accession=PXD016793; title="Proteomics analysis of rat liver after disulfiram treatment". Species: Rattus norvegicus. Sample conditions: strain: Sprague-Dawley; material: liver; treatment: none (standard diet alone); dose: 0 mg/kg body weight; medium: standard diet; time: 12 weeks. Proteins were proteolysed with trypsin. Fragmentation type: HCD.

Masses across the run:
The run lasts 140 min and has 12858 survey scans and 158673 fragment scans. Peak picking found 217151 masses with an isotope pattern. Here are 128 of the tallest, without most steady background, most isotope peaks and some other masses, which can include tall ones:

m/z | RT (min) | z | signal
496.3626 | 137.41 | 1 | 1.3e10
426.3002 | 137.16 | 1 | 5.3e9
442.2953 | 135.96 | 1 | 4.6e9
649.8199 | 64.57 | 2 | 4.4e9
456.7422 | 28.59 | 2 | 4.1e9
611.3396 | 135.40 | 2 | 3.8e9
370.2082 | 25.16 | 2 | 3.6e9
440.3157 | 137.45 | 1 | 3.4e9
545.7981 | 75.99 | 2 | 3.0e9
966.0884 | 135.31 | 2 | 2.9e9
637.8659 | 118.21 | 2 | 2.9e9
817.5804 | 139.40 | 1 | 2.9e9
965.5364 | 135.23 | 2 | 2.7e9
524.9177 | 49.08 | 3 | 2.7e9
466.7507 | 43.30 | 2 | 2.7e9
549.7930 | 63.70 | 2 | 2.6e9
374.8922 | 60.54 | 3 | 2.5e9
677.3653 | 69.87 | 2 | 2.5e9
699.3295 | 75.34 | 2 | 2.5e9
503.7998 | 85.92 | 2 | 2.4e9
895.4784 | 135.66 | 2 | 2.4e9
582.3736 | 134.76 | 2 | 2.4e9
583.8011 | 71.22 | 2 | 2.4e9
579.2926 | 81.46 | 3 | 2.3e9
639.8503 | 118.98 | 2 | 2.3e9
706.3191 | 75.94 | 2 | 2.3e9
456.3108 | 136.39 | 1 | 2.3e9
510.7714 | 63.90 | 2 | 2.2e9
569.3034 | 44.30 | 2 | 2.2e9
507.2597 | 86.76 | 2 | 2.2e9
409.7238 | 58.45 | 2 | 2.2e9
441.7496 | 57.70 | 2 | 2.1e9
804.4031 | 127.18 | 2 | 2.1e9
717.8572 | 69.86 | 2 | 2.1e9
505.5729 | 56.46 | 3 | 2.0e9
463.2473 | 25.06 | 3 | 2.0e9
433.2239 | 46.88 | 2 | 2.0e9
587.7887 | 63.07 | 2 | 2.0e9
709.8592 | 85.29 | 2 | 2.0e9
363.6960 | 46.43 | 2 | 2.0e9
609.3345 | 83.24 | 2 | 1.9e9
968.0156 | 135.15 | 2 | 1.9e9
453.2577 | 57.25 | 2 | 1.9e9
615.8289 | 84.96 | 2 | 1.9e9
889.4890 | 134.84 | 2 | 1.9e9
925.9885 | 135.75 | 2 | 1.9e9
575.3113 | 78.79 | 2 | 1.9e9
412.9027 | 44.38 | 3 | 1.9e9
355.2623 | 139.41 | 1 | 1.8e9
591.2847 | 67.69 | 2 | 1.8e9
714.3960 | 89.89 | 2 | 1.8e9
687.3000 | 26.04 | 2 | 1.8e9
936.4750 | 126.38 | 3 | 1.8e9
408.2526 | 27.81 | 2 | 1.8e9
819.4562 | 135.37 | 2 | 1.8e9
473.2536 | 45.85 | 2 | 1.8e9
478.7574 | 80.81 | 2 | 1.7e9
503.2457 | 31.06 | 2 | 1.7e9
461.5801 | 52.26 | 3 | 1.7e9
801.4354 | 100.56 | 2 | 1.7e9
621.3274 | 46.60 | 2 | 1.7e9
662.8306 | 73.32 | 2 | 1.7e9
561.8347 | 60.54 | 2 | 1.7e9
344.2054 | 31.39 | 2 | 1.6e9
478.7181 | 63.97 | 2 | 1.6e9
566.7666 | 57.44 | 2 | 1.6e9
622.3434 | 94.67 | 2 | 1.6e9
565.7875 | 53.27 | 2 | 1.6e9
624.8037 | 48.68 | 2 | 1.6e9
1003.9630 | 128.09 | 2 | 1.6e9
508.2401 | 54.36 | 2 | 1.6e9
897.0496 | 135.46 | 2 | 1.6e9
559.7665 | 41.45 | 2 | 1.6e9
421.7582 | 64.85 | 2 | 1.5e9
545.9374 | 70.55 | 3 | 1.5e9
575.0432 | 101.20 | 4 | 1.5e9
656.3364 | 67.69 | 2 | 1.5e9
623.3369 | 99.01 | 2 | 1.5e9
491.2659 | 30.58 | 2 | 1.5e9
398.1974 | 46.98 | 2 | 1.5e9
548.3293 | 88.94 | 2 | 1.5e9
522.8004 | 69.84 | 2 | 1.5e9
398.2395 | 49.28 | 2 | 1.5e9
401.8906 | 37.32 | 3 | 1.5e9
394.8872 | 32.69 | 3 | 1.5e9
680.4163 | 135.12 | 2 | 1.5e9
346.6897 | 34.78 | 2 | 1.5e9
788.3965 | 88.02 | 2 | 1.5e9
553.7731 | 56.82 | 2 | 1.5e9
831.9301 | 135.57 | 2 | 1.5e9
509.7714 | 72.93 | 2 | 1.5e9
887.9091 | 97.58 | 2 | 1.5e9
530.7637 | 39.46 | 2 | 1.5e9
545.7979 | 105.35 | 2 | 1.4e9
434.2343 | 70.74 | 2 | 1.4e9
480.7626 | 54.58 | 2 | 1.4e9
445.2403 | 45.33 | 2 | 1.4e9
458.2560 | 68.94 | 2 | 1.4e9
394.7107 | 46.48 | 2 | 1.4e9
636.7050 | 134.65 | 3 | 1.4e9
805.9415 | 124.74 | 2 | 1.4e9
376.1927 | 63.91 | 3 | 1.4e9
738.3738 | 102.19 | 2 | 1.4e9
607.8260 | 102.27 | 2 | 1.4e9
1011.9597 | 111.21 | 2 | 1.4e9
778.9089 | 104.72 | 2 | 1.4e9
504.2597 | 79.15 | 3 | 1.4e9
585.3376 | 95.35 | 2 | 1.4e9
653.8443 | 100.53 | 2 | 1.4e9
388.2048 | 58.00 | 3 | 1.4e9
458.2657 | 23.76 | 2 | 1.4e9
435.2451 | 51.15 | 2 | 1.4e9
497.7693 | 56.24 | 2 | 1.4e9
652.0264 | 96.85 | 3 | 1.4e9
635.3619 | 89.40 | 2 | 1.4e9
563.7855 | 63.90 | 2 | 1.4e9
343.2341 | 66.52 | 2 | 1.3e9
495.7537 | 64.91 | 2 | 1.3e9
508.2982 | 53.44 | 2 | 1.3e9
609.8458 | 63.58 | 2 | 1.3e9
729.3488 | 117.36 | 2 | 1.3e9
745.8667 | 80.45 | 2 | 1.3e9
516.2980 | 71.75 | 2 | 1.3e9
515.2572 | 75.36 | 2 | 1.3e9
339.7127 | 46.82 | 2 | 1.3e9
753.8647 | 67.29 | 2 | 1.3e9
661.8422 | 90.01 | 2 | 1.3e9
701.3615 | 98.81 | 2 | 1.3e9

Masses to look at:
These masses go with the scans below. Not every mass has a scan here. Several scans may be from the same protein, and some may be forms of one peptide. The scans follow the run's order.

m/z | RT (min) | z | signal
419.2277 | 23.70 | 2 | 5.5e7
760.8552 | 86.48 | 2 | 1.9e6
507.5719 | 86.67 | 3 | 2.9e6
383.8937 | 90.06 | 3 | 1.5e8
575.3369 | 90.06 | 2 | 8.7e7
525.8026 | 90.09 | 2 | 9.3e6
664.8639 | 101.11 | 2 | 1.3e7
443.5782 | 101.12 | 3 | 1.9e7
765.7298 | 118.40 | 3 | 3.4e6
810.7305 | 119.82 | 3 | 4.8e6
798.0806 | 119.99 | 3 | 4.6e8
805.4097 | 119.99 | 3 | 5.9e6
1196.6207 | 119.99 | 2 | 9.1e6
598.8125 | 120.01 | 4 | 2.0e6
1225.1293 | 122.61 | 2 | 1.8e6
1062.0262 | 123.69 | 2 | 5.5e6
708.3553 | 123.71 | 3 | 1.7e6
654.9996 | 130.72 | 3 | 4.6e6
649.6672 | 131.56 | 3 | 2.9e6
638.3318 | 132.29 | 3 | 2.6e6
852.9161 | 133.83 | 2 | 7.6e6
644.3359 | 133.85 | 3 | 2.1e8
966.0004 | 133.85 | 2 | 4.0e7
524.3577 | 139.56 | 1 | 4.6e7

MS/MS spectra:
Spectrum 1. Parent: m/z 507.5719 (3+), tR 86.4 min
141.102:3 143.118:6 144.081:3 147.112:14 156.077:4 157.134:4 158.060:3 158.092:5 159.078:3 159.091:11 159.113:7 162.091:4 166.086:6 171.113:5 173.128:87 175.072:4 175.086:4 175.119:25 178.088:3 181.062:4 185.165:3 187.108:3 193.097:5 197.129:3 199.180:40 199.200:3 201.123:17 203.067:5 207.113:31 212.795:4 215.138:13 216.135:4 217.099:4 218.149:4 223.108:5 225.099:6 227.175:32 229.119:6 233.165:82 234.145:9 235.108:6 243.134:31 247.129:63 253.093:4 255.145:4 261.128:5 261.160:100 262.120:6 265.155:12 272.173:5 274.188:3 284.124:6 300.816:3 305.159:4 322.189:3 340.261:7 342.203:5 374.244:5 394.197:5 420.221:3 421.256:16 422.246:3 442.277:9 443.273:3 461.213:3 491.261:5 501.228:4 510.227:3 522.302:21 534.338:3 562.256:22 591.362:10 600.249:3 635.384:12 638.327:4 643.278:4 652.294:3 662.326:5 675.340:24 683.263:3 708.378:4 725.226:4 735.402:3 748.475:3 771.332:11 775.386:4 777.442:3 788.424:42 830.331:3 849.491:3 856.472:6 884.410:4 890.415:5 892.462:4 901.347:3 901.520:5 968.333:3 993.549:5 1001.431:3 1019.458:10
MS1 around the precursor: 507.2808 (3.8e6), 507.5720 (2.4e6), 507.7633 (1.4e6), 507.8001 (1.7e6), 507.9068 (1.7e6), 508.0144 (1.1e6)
Rank 1: SIDSVEDHFAWSK
Chance of being right: 0.98
Interpreted peaks: 147.112 -> y1; 159.091 -> W immonium; 173.128 -> a2; 201.123 -> b2; 216.135 -> y2-H2O; 234.145 -> y2; 420.221 -> y3; 491.261 -> y4; 501.228 -> y8-H2O++; 510.227 -> y8++; 638.327 -> y5; 775.386 -> y6; 890.415 -> y7; 1019.458 -> y8

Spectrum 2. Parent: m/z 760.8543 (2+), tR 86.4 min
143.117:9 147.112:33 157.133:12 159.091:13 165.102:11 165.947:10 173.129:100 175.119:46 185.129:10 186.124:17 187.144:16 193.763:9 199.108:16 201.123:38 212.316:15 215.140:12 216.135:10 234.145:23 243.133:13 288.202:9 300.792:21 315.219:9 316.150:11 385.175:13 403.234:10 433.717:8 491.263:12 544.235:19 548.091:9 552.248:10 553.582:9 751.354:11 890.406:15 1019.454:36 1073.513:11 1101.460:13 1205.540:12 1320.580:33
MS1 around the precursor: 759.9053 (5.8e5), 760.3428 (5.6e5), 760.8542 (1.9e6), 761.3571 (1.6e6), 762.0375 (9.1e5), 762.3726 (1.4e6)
The same neutral mass as scan 1, at another charge and at about the same time. Shared peaks include that scan's b2, y1, y2, y4, y7 and y8.
Rank 1: SIDSVEDHFAWSK
Chance of being right: 0.99
Interpreted peaks: 147.112 -> y1; 159.091 -> W immonium; 173.129 -> a2; 201.123 -> b2; 216.135 -> y2-H2O; 234.145 -> y2; 316.150 -> b3; 385.175 -> b4-H2O; 491.263 -> y4; 890.406 -> y7; 1019.454 -> y8; 1205.540 -> y10; 1320.580 -> y11

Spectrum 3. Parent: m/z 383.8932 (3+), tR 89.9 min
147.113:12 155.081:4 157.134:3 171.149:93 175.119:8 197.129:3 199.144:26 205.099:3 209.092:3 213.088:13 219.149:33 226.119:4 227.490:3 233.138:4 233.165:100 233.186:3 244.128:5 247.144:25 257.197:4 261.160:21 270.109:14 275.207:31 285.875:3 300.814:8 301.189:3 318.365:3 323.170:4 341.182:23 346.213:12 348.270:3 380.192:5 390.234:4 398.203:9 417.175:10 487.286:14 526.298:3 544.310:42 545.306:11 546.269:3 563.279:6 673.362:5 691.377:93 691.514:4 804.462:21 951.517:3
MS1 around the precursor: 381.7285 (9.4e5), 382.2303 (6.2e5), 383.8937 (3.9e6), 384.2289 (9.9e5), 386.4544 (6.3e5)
Rank 1: VVFIFGPDKK
Chance of being right: 0.99
Interpreted peaks: 147.113 -> y1; 155.081 -> int(GP); 171.149 -> a2; 199.144 -> b2; 205.099 -> int(FG); 213.088 -> int(PD); 219.149 -> int(VF-CO); 233.165 -> int(FI-CO); 244.128 -> int(DK); 247.144 -> int(VF); 257.197 -> y2-H2O; 261.160 -> int(FI); 270.109 -> int(GPD); 275.207 -> y2; 341.182 -> int(PDK); 346.213 -> b3; 390.234 -> y3; 398.203 -> int(GPDK); 417.175 -> int(FGPD); 487.286 -> y4; 526.298 -> y5-H2O; 544.310 -> y5; 673.362 -> y6-H2O; 691.377 -> y6; 804.462 -> y7

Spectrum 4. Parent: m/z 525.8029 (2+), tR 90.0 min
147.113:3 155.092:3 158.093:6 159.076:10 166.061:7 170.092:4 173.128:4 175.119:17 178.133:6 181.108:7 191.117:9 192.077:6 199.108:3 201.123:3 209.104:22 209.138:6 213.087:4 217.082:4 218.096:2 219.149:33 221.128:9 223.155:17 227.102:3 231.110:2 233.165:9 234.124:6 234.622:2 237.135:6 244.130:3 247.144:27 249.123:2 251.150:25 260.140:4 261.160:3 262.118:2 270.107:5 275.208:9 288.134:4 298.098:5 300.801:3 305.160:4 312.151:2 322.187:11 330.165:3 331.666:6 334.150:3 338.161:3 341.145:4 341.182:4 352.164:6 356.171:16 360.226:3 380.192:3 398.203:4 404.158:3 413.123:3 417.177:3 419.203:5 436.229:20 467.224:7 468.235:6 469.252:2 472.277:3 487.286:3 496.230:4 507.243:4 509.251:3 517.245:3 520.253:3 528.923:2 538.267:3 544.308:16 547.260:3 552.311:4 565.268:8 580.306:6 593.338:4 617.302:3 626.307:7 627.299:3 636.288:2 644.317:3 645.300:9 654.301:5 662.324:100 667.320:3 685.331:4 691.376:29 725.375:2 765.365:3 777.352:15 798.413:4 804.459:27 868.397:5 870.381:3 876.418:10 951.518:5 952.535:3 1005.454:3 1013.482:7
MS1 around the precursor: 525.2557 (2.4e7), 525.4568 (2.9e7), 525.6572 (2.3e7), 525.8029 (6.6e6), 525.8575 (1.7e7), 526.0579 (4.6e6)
Against scan 3, the neutral mass is about 99.07 Da lighter. The two peak together, so the shorter may have broken off the longer in the ion source. Shared peaks include scan 3's y1, y2, y4, y5, y6 and y7. Moved by the same mass: scan 3's b3 to 247.144 (b2 here).
Rank 1: VFIFGPDKK
Chance of being right: 0.99
Interpreted peaks: 147.113 -> y1; 219.149 -> a2; 247.144 -> b2; 270.107 -> int(GPD); 275.208 -> y2; 341.182 -> int(PDK); 360.226 -> b3; 398.203 -> int(GPDK); 417.177 -> int(FGPD); 487.286 -> y4; 544.308 -> y5; 691.376 -> y6; 804.459 -> y7; 951.518 -> y8

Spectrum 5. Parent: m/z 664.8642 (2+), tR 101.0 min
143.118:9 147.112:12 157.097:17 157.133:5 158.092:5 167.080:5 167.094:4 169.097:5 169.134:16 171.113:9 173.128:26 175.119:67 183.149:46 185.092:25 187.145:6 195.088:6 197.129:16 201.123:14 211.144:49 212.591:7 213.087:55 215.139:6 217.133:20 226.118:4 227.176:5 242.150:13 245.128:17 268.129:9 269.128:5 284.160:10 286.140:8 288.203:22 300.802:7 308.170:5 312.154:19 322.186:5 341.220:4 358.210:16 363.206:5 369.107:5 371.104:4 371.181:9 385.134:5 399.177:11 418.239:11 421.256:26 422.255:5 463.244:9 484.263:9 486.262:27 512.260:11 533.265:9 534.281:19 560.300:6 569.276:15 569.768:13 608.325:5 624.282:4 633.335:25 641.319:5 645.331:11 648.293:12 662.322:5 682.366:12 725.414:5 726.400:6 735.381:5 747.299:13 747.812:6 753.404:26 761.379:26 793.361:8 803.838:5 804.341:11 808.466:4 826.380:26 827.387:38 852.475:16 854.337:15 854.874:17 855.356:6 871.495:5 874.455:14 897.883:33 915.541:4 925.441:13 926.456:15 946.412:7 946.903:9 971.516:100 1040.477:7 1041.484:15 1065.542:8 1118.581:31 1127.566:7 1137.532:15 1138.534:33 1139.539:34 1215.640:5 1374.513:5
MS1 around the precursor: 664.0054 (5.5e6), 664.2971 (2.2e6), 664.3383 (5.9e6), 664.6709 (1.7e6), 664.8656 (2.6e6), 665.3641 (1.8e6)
Rank 1: LPFPIIDDKDR
Chance of being right: 0.99
Interpreted peaks: 158.092 -> y1-NH3; 175.119 -> y1; 183.149 -> a2; 211.144 -> b2; 358.210 -> b3; 418.239 -> y3; 486.262 -> y8++; 533.265 -> y4; 608.325 -> y10++; 648.293 -> y5; 761.379 -> y6; 874.455 -> y7; 971.516 -> y8; 1118.581 -> y9; 1215.640 -> y10
Probable co-eluting peptide: GFGHIGIAVPDVYEAC[+57.0215]KR/3 at m/z 663.67, with 399.177 -> b4; 463.244 -> y3; 512.260 -> b5; 534.281 -> y4; 682.366 -> b7; 753.404 -> b8; 852.475 -> b9; 1040.477 -> y8; 1137.532 -> y9

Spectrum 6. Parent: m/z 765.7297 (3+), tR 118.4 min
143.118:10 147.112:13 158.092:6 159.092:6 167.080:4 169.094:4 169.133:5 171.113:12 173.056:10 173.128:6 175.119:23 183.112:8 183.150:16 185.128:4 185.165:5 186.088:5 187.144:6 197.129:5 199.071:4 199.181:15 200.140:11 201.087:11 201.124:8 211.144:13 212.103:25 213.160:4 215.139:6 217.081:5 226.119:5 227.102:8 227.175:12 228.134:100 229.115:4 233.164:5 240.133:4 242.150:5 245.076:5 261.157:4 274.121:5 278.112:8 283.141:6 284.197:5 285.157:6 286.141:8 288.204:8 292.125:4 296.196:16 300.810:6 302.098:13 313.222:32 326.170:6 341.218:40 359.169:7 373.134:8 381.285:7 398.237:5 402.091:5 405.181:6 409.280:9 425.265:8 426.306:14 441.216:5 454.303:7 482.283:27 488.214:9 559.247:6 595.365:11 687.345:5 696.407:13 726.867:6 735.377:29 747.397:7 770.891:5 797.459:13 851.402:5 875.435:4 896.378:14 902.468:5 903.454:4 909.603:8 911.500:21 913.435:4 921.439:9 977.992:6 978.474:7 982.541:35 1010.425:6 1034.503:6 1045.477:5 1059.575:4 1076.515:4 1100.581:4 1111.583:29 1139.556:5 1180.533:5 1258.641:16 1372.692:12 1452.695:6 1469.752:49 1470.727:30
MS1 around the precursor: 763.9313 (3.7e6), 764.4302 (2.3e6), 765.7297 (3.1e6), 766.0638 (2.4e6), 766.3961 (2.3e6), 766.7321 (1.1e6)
Rank 1: GGLLLGDEAPNFEANTTIGHIR
Chance of being right: 0.99
Interpreted peaks: 143.118 -> int(GL-CO); 158.092 -> y1-NH3; 171.113 -> int(GL); 173.056 -> int(GD); 175.119 -> y1; 186.088 -> int(AN); 187.144 -> int(TI-CO); 197.129 -> int(TI-H2O); 199.181 -> int(LL-CO); 200.140 -> a3; 201.087 -> int(EA); 212.103 -> int(PN); 215.139 -> int(TI); 217.081 -> int(DE-CO); 227.175 -> int(LL); 228.134 -> b3; 245.076 -> int(DE); 283.141 -> int(APN); 284.197 -> int(GLL); 286.141 -> int(LGD); 288.204 -> y2; 302.098 -> int(GDE); 313.222 -> a4; 341.218 -> b4; 359.169 -> int(PNF); 373.134 -> int(GDEA); 425.265 -> y3; 426.306 -> a5; 454.303 -> b5; 482.283 -> y4; 488.214 -> int(PNFE); 559.247 -> int(PNFEA); 595.365 -> y5; 696.407 -> y6; 726.867 -> y13-NH3++; 735.377 -> y13++; 770.891 -> y14++; 797.459 -> y7; 911.500 -> y8; 921.439 -> y17++; 977.992 -> y18++; 982.541 -> y9; 1111.583 -> y10; 1258.641 -> y11; 1372.692 -> y12; 1452.695 -> y13-NH3; 1469.752 -> y13

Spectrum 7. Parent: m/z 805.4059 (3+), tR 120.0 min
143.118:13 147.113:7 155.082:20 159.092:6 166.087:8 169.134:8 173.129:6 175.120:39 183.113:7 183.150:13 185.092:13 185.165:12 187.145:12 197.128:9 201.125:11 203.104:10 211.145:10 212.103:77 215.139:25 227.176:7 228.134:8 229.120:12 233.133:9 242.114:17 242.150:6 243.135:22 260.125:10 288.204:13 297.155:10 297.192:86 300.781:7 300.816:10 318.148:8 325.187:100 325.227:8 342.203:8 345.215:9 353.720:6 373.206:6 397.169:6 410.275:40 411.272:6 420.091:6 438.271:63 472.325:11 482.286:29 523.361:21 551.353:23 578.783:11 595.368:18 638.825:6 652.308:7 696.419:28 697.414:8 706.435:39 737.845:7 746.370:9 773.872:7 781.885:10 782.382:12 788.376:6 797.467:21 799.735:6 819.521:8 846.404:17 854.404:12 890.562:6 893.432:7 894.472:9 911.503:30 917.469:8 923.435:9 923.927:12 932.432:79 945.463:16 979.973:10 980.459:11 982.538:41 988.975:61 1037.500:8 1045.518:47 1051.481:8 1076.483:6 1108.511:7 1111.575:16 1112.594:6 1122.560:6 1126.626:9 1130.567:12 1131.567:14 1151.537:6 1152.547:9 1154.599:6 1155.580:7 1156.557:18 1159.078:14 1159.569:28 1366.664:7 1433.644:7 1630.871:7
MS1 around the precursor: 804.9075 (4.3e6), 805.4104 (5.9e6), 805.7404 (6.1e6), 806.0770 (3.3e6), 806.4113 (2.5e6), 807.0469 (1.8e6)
Compared with scan 6, the neutral mass is about 119.03 Da heavier. Recurring here: scan 6's y2, y4, y5, y6, y7, y8, y9 and y10.
Rank 1: PGGLLLGDEAPNFEANTTIGHIR + a sodium ion in place of a proton (+21.982 Da) (site open)
Chance of being right: 0.90
Interpreted peaks: 155.082 -> b2; 175.120 -> y1; 185.092 -> int(TT-H2O); 187.145 -> int(TI-CO); 197.128 -> int(TI-H2O); 203.104 -> int(TT); 212.103 -> b3; 215.139 -> int(TI); 227.176 -> int(LL); 228.134 -> int(GGL); 233.133 -> y4-NH3++; 288.204 -> y2; 297.192 -> a4; 325.187 -> b4; 373.206 -> int(TTIG); 410.275 -> a5; 438.271 -> b5; 482.286 -> y4; 523.361 -> a6; 551.353 -> b6; 595.368 -> y5; 696.419 -> y6; 797.467 -> y7; 799.735 -> prec-NH3+++; 846.404 -> y15++; 894.472 -> y8-NH3; 911.503 -> y8; 917.469 -> a10; 923.435 -> y17-H2O++; 923.927 -> y17-NH3++; 932.432 -> y17++; 945.463 -> b10; 979.973 -> y18-H2O++; 980.459 -> y18-NH3++; 982.538 -> y9; 988.975 -> y18++; 1045.518 -> y19++; 1111.575 -> y10; 1130.567 -> y21++; 1156.557 -> b12; 1159.078 -> y22++

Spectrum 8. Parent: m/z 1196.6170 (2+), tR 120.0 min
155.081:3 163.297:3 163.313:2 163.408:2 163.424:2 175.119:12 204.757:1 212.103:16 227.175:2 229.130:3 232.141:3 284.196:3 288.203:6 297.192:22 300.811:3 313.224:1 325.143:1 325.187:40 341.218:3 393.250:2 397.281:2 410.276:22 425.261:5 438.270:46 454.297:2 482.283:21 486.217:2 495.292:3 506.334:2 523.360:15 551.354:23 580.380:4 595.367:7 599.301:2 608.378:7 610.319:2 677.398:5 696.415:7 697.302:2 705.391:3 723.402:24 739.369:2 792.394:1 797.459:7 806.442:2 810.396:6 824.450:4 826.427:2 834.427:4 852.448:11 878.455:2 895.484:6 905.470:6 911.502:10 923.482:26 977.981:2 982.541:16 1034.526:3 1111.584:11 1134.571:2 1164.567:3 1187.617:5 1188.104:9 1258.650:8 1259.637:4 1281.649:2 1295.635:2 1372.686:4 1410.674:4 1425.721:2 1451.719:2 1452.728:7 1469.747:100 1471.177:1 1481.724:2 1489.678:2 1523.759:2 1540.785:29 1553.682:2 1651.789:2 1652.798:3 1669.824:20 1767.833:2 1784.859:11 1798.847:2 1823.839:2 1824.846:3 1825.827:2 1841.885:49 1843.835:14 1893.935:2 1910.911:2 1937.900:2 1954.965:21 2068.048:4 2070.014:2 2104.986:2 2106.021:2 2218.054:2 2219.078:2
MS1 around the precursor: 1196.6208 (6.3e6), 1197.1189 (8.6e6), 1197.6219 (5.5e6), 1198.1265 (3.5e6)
Relative to scan 7, the neutral mass is about 21.98 Da lighter. Shared peaks include scan 7's y2, y4, y5, y6, y7, y8, y9 and y10. Shifted by that mass, divided by the ion's charge: that scan's b10 to 923.482, b12 to 1134.571, y18++ to 977.981, y19++ to 1034.526.
Rank 1: PGGLLLGDEAPNFEANTTIGHIR
Chance of being right: 0.99
Interpreted peaks: 155.081 -> b2; 175.119 -> y1; 212.103 -> b3; 227.175 -> int(LL); 284.196 -> int(GLL); 288.203 -> y2; 297.192 -> a4; 325.187 -> b4; 341.218 -> int(GGLL); 397.281 -> int(GLLL); 410.276 -> a5; 425.261 -> y3; 438.270 -> b5; 482.283 -> y4; 523.360 -> a6; 551.354 -> b6; 580.380 -> a7; 595.367 -> y5; 608.378 -> b7; 696.415 -> y6; 705.391 -> b8-H2O; 723.402 -> b8; 797.459 -> y7; 824.450 -> a9; 834.427 -> b9-H2O; 852.448 -> b9; 895.484 -> a10; 905.470 -> b10-H2O; 911.502 -> y8; 923.482 -> b10; 977.981 -> y18++; 982.541 -> y9; 1034.526 -> y19++; 1111.584 -> y10; 1134.571 -> b12; 1187.617 -> prec-H2O++; 1188.104 -> prec-NH3++; 1258.650 -> y11; 1281.649 -> b13; 1372.686 -> y12; 1452.728 -> y13-NH3; 1469.747 -> y13; 1481.724 -> b15; 1523.759 -> y14-NH3; 1540.785 -> y14; 1652.798 -> y15-NH3; 1669.824 -> y15; 1767.833 -> y16-NH3; 1784.859 -> y16; 1824.846 -> y17-NH3; 1841.885 -> y17; 1893.935 -> b19-NH3; 1954.965 -> y18; 2068.048 -> y19

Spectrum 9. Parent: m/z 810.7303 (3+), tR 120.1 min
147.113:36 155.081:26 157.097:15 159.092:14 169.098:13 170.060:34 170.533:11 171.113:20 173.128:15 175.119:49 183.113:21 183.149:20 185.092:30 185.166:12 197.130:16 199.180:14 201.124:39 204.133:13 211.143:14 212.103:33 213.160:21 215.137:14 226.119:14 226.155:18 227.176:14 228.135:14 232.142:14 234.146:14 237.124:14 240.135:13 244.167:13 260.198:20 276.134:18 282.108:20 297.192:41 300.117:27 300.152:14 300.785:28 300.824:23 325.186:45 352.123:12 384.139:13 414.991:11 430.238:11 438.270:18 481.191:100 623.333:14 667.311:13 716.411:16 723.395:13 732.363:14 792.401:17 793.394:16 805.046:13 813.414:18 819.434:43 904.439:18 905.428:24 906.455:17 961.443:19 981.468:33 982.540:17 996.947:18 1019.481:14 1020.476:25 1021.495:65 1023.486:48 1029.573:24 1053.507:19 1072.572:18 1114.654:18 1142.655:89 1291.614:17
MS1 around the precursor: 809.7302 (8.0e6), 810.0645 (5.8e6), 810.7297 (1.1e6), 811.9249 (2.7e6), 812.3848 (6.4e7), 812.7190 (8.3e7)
Rank 1: PGGLLLGDEAPNFEANTTIGHIR with a calcium ion in place of two protons (+37.947 Da) (unlocalised)
Chance of being right: 0.40
Interpreted peaks: 155.081 -> b2; 175.119 -> y1; 212.103 -> b3; 297.192 -> a4; 325.186 -> b4; 438.270 -> b5; 723.395 -> b8; 805.046 -> prec-NH3+++; 982.540 -> y9; 996.947 -> y18++; 1053.507 -> y19++

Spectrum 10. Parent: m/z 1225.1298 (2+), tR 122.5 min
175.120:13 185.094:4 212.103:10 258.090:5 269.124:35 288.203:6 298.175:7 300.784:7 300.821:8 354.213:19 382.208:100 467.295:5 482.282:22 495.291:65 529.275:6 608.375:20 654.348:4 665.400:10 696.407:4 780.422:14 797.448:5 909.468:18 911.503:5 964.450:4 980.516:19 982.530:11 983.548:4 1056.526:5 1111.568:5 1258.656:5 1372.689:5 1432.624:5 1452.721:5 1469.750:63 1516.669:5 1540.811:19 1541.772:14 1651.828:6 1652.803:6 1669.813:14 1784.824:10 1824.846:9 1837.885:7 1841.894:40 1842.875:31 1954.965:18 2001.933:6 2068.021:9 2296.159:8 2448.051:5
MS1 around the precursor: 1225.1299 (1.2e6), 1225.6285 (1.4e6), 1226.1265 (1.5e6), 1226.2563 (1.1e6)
Relative to scan 8, the neutral mass is about 57.03 Da heavier. Recurring here: that scan's y12, y13, y14, y15, y16, y17, y18 and y19. Moved by the same mass: scan 8's b2 to 212.103, b3 to 269.124, b4 to 382.208, b5 to 495.291, b6 to 608.375.
Rank 1: [+57.0215]-PGGLLLGDEAPNFEANTTIGHIR
Chance of being right: 0.75
Interpreted peaks: 175.120 -> y1; 212.103 -> b2; 269.124 -> b3; 288.203 -> y2; 354.213 -> a4; 382.208 -> b4; 467.295 -> a5; 482.282 -> y4; 495.291 -> b5; 608.375 -> b6; 665.400 -> b7; 696.407 -> y6; 780.422 -> b8; 797.448 -> y7; 909.468 -> b9; 911.503 -> y8; 980.516 -> b10; 982.530 -> y9; 1111.568 -> y10; 1258.656 -> y11; 1372.689 -> y12; 1452.721 -> y13-NH3; 1469.750 -> y13; 1540.811 -> y14; 1651.828 -> y15-H2O; 1652.803 -> b16; 1669.813 -> y15; 1784.824 -> y16; 1824.846 -> y17-NH3; 1837.885 -> b18-NH3; 1841.894 -> y17; 1954.965 -> y18; 2068.021 -> y19

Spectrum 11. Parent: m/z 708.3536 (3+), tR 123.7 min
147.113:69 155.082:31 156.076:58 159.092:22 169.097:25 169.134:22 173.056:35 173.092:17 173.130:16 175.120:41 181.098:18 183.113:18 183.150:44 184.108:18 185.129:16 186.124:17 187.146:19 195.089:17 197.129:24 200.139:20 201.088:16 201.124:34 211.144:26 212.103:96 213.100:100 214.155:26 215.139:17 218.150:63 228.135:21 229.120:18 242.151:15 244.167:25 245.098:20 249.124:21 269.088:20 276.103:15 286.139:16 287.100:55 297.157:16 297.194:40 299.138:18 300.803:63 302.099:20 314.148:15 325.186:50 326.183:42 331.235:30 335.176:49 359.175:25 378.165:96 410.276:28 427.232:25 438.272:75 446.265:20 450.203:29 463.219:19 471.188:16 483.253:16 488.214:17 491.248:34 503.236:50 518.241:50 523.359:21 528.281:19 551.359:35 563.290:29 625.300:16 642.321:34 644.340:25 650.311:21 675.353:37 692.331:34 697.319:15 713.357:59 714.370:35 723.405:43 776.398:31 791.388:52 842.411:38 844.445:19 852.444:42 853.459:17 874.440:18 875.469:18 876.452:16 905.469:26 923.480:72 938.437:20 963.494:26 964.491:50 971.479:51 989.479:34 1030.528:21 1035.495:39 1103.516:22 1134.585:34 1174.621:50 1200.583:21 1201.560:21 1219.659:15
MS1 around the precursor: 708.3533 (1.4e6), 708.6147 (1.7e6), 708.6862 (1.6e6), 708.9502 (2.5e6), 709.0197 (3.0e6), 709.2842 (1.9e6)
Against scan 8, the neutral mass is about 269.18 Da lighter. Shared peaks include that scan's b3, b4, b5, b6, b8, b9, b10 and b12. Moved by the same mass: that scan's y3 to 156.076 (y1 here), y4 to 213.100 (y2 here), y5 to 326.183 (y3 here), y6 to 427.232 (y4 here), y7 to 528.281 (y5 here).
Rank 1: PGGLLLGDEAPNFEANTTIGH
Chance of being right: 0.99
Interpreted peaks: 155.082 -> b2; 156.076 -> y1; 184.108 -> a3; 195.089 -> y2-H2O; 212.103 -> b3; 213.100 -> y2; 228.135 -> int(GGL); 286.139 -> int(LGD); 297.194 -> a4; 302.099 -> int(GDE); 325.186 -> b4; 326.183 -> y3; 359.175 -> int(PNF); 410.276 -> a5; 427.232 -> y4; 438.272 -> b5; 488.214 -> int(PNFE); 523.359 -> a6; 528.281 -> y5; 551.359 -> b6; 625.300 -> y6-NH3; 642.321 -> y6; 713.357 -> y7; 723.405 -> b8; 842.411 -> y8; 852.444 -> b9; 905.469 -> b10-H2O; 923.480 -> b10; 989.479 -> y9; 1103.516 -> y10; 1134.585 -> b12; 1200.583 -> y11

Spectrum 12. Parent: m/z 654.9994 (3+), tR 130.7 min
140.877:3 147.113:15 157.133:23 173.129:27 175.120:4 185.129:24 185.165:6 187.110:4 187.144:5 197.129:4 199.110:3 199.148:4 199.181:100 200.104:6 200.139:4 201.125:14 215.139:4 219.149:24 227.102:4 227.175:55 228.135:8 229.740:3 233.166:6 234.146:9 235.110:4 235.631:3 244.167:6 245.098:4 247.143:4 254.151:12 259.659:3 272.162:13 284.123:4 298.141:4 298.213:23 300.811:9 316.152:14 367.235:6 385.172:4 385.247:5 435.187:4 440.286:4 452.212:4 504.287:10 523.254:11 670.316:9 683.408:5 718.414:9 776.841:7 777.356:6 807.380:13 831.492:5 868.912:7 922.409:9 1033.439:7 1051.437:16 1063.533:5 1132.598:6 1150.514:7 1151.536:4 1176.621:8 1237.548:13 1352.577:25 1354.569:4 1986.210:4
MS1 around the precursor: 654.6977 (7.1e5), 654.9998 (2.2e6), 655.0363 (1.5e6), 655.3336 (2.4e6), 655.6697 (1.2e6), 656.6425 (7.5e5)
Rank 1: LIALSIDSVEDHFAW[+31.9898]SK
Chance of being right: 0.90
Interpreted peaks: 147.113 -> y1; 157.133 -> int(IA-CO); 173.129 -> int(LS-CO); 185.129 -> int(IA); 187.110 -> int(SV); 199.181 -> a2; 201.125 -> int(LS); 227.175 -> b2; 234.146 -> y2; 254.151 -> int(ALS-H2O); 272.162 -> int(ALS); 298.141 -> int(SID-H2O); 298.213 -> b3; 316.152 -> int(SID); 385.247 -> int(IALS); 435.187 -> y3-NH3; 452.212 -> y3; 523.254 -> y4; 670.316 -> y5; 776.841 -> y13++; 807.380 -> y6; 868.912 -> y15++; 922.409 -> y7; 1033.439 -> y8-H2O; 1051.437 -> y8; 1150.514 -> y9; 1237.548 -> y10; 1352.577 -> y11

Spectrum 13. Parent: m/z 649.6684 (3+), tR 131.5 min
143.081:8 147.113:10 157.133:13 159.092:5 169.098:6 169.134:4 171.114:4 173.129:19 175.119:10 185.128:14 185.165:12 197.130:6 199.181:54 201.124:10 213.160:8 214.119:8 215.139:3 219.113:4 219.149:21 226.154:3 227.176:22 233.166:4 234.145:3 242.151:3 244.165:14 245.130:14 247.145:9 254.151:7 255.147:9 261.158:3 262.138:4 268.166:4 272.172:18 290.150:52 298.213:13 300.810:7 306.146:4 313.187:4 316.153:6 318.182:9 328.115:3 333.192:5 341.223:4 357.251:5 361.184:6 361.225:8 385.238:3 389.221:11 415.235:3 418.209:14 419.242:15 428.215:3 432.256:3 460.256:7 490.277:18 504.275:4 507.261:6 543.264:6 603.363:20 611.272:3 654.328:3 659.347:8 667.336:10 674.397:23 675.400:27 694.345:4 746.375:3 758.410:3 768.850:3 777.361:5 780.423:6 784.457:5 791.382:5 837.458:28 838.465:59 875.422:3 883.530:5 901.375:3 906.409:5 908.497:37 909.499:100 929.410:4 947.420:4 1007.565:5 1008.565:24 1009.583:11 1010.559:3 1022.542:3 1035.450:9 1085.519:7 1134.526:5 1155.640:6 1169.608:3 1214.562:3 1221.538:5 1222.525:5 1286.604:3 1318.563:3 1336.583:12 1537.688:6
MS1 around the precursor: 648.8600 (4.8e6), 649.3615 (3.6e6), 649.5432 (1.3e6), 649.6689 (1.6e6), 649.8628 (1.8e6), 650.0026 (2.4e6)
Against scan 12, the neutral mass is about 15.99 Da lighter. Recurring here: scan 12's b2, b3, y1 and y2. Shifted by that mass: that scan's y4 to 507.261, y5 to 654.328, y6 to 791.382, y7 to 906.409, y8 to 1035.450.
Rank 1: LIALSIDSVEDHFAW[+15.9949]SK
Chance of being right: 0.75
Interpreted peaks: 147.113 -> y1; 159.092 -> W immonium; 199.181 -> a2; 227.176 -> b2; 234.145 -> y2; 245.130 -> y4-H2O++; 298.213 -> b3; 418.209 -> y3-H2O; 507.261 -> y4; 611.272 -> y10++; 654.328 -> y5; 768.850 -> y13++; 791.382 -> y6; 906.409 -> y7; 1035.450 -> y8; 1134.526 -> y9; 1221.538 -> y10; 1318.563 -> y11-H2O; 1336.583 -> y11

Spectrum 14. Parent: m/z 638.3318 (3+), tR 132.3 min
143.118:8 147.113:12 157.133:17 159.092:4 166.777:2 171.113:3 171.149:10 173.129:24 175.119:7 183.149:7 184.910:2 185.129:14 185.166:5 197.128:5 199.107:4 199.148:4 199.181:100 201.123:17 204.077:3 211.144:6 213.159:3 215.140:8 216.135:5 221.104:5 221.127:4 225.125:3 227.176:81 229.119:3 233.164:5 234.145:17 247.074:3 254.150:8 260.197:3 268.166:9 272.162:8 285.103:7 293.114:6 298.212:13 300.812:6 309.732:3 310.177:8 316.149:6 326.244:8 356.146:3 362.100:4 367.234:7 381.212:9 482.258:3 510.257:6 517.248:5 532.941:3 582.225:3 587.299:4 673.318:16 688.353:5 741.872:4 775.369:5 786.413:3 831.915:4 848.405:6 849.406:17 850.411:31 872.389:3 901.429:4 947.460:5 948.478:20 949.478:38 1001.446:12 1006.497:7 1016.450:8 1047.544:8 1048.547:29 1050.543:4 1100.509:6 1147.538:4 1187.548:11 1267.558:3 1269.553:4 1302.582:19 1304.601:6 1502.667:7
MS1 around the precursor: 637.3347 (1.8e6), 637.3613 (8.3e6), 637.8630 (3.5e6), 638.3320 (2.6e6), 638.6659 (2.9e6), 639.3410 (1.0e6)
Compared with scan 12, the neutral mass is about 50.00 Da lighter. Recurring here: scan 12's b2, b3, y1 and y2. Moved by the same mass: that scan's y8 to 1001.446, y9 to 1100.509, y10 to 1187.548, y11 to 1302.582.
Rank 1: LIALSIDSVED[-18.0106]HFAWSK
Chance of being right: 0.70
Lower-ranked matches: LIALSIDSVE[-18.0106]DHFAWSK 0.05
Interpreted peaks (first sequence): 147.113 -> y1; 159.092 -> W immonium; 199.181 -> a2; 216.135 -> y2-H2O; 227.176 -> b2; 234.145 -> y2; 254.150 -> int(ALS-H2O); 272.162 -> int(ALS); 298.212 -> b3; 316.149 -> int(SID); 1001.446 -> y8; 1100.509 -> y9; 1187.548 -> y10; 1302.582 -> y11

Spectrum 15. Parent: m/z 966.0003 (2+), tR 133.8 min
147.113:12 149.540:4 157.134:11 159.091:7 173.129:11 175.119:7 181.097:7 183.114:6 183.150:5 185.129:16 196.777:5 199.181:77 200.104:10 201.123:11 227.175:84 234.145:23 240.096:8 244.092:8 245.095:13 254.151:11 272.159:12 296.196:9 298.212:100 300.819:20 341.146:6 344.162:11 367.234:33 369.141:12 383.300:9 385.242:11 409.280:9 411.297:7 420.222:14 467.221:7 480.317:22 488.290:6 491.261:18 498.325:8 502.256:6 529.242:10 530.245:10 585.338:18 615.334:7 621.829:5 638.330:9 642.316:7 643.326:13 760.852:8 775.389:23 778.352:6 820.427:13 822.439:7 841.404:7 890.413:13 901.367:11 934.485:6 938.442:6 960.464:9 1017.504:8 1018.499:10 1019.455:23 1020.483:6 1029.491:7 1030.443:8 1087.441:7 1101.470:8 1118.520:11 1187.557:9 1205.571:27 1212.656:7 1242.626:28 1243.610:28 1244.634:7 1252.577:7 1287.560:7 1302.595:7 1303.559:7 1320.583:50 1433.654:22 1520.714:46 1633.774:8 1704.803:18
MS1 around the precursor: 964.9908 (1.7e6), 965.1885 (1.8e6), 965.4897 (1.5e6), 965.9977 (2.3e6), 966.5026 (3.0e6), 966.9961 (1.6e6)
Against scan 12, this peptide measures about 31.99 Da lighter. Recurring here: that scan's b2, b3, y1 and y2. Shifted by that mass: scan 12's y3 to 420.222, y4 to 491.261, y5 to 638.330, y6 to 775.389, y7 to 890.413.
Rank 1: LIALSIDSVEDHFAWSK
Chance of being right: 0.99
Interpreted peaks: 147.113 -> y1; 157.134 -> int(IA-CO); 159.091 -> W immonium; 173.129 -> int(LS-CO); 183.114 -> int(LS-H2O); 185.129 -> int(IA); 199.181 -> a2; 201.123 -> int(LS); 227.175 -> b2; 234.145 -> y2; 254.151 -> int(ALS-H2O); 272.159 -> int(ALS); 298.212 -> b3; 383.300 -> a4; 385.242 -> int(IALS); 411.297 -> b4; 420.222 -> y3; 480.317 -> b5-H2O; 491.261 -> y4; 498.325 -> b5; 638.330 -> y5; 760.852 -> y13++; 775.389 -> y6; 890.413 -> y7; 1019.455 -> y8; 1118.520 -> y9; 1187.557 -> y10-H2O; 1205.571 -> y10; 1303.559 -> y11-NH3; 1320.583 -> y11; 1433.654 -> y12; 1520.714 -> y13; 1633.774 -> y14; 1704.803 -> y15

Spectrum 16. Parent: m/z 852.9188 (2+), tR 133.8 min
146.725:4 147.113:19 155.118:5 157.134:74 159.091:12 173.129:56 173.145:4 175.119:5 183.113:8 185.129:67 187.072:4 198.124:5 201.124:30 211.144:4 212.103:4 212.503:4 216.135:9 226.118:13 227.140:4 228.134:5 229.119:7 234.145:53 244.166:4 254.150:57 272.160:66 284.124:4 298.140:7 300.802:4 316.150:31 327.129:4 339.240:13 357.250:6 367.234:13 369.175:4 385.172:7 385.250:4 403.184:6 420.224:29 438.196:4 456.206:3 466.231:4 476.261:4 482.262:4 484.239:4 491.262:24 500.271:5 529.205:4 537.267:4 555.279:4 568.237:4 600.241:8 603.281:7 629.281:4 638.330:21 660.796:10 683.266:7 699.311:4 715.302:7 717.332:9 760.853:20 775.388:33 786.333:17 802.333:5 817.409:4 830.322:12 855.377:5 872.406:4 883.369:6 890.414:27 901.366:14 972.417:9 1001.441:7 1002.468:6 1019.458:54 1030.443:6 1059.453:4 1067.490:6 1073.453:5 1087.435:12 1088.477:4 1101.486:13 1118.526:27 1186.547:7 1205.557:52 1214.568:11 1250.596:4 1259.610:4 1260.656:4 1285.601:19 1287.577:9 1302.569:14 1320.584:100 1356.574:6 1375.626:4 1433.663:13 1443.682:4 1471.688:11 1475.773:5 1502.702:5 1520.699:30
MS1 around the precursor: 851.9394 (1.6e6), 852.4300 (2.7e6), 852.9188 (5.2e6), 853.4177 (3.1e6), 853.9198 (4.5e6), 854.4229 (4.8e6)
Compared with scan 2, the neutral mass is about 184.13 Da heavier. Shared peaks include scan 2's y1, y2, y4, y7, y8, y10 and y11. Moved by the same mass: scan 2's b3 to 500.271 (b5 here).
Rank 1: ALSIDSVEDHFAWSK
Chance of being right: 0.99
Interpreted peaks: 147.113 -> y1; 157.134 -> a2; 159.091 -> W immonium; 173.129 -> int(LS-CO); 183.113 -> int(LS-H2O); 185.129 -> b2; 201.124 -> int(LS); 216.135 -> y2-H2O; 229.119 -> int(ID); 234.145 -> y2; 244.166 -> a3; 254.150 -> b3-H2O; 272.160 -> b3; 298.140 -> int(SID-H2O); 316.150 -> int(SID); 367.234 -> b4-H2O; 403.184 -> int(SIDS); 420.224 -> y3; 482.262 -> b5-H2O; 491.262 -> y4; 500.271 -> b5; 529.205 -> int(EDHF); 603.281 -> y10++; 638.330 -> y5; 660.796 -> y11++; 717.332 -> y12++; 760.853 -> y13++; 775.388 -> y6; 872.406 -> y7-H2O; 890.414 -> y7; 1001.441 -> y8-H2O; 1019.458 -> y8; 1067.490 -> b10; 1118.526 -> y9; 1205.557 -> y10; 1214.568 -> b11; 1285.601 -> b12; 1302.569 -> y11-H2O; 1320.584 -> y11; 1433.663 -> y12; 1443.682 -> a13; 1471.688 -> b13; 1502.702 -> y13-H2O; 1520.699 -> y13

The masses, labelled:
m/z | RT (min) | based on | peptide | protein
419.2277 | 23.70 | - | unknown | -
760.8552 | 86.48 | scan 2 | SIDSVEDHFAWSK | Prdx6
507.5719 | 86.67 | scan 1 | SIDSVEDHFAWSK | Prdx6
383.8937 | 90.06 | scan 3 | VVFIFGPDKK | Prdx6
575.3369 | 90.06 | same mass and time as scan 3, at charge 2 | VVFIFGPDKK | Prdx6
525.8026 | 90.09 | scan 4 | VFIFGPDKK | Prdx6
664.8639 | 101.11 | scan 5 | LPFPIIDDKDR | Prdx6
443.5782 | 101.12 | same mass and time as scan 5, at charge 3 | LPFPIIDDKDR | Prdx6
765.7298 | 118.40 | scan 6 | GGLLLGDEAPNFEANTTIGHIR | Prdx6
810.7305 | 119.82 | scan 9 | PGGLLLGDEAPNFEANTTIGHIR with a calcium ion in place of two protons (+37.947 Da); the site is not settled (only a guess) | Prdx6, if the peptide is right
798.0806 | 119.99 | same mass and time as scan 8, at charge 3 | PGGLLLGDEAPNFEANTTIGHIR | Prdx6
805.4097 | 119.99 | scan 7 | PGGLLLGDEAPNFEANTTIGHIR with a sodium ion in place of a proton (+21.982 Da) (unlocalised) | Prdx6
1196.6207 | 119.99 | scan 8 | PGGLLLGDEAPNFEANTTIGHIR | Prdx6
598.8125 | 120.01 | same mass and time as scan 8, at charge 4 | PGGLLLGDEAPNFEANTTIGHIR | Prdx6
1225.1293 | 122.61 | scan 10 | [+57.0215]-PGGLLLGDEAPNFEANTTIGHIR (uncertain) | Prdx6, if the peptide is right
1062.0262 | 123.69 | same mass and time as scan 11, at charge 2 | PGGLLLGDEAPNFEANTTIGH | Prdx6
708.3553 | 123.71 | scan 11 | PGGLLLGDEAPNFEANTTIGH | Prdx6
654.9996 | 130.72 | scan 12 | LIALSIDSVEDHFAW[+31.9898]SK | Prdx6
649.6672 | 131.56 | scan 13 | LIALSIDSVEDHFAW[+15.9949]SK (uncertain) | Prdx6, if the peptide is right
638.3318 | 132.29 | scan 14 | LIALSIDSVED[-18.0106]HFAWSK (uncertain) | Prdx6, if the peptide is right
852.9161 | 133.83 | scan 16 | ALSIDSVEDHFAWSK | Prdx6
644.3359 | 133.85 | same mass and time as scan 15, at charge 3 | LIALSIDSVEDHFAWSK | Prdx6
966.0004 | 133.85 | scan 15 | LIALSIDSVEDHFAWSK | Prdx6
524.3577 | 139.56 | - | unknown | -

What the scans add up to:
- Scans 1, 2, 3, 4, 5, 6, 7, 8, 11, 12, 15 and 16: 9 peptides of Peroxiredoxin-6 (Prdx6, O35244). These scans cover residues 2-24, 68-84, 98-108 and 133-142 of its 224 residues. Scans 9, 10, 13 and 14 may belong here too.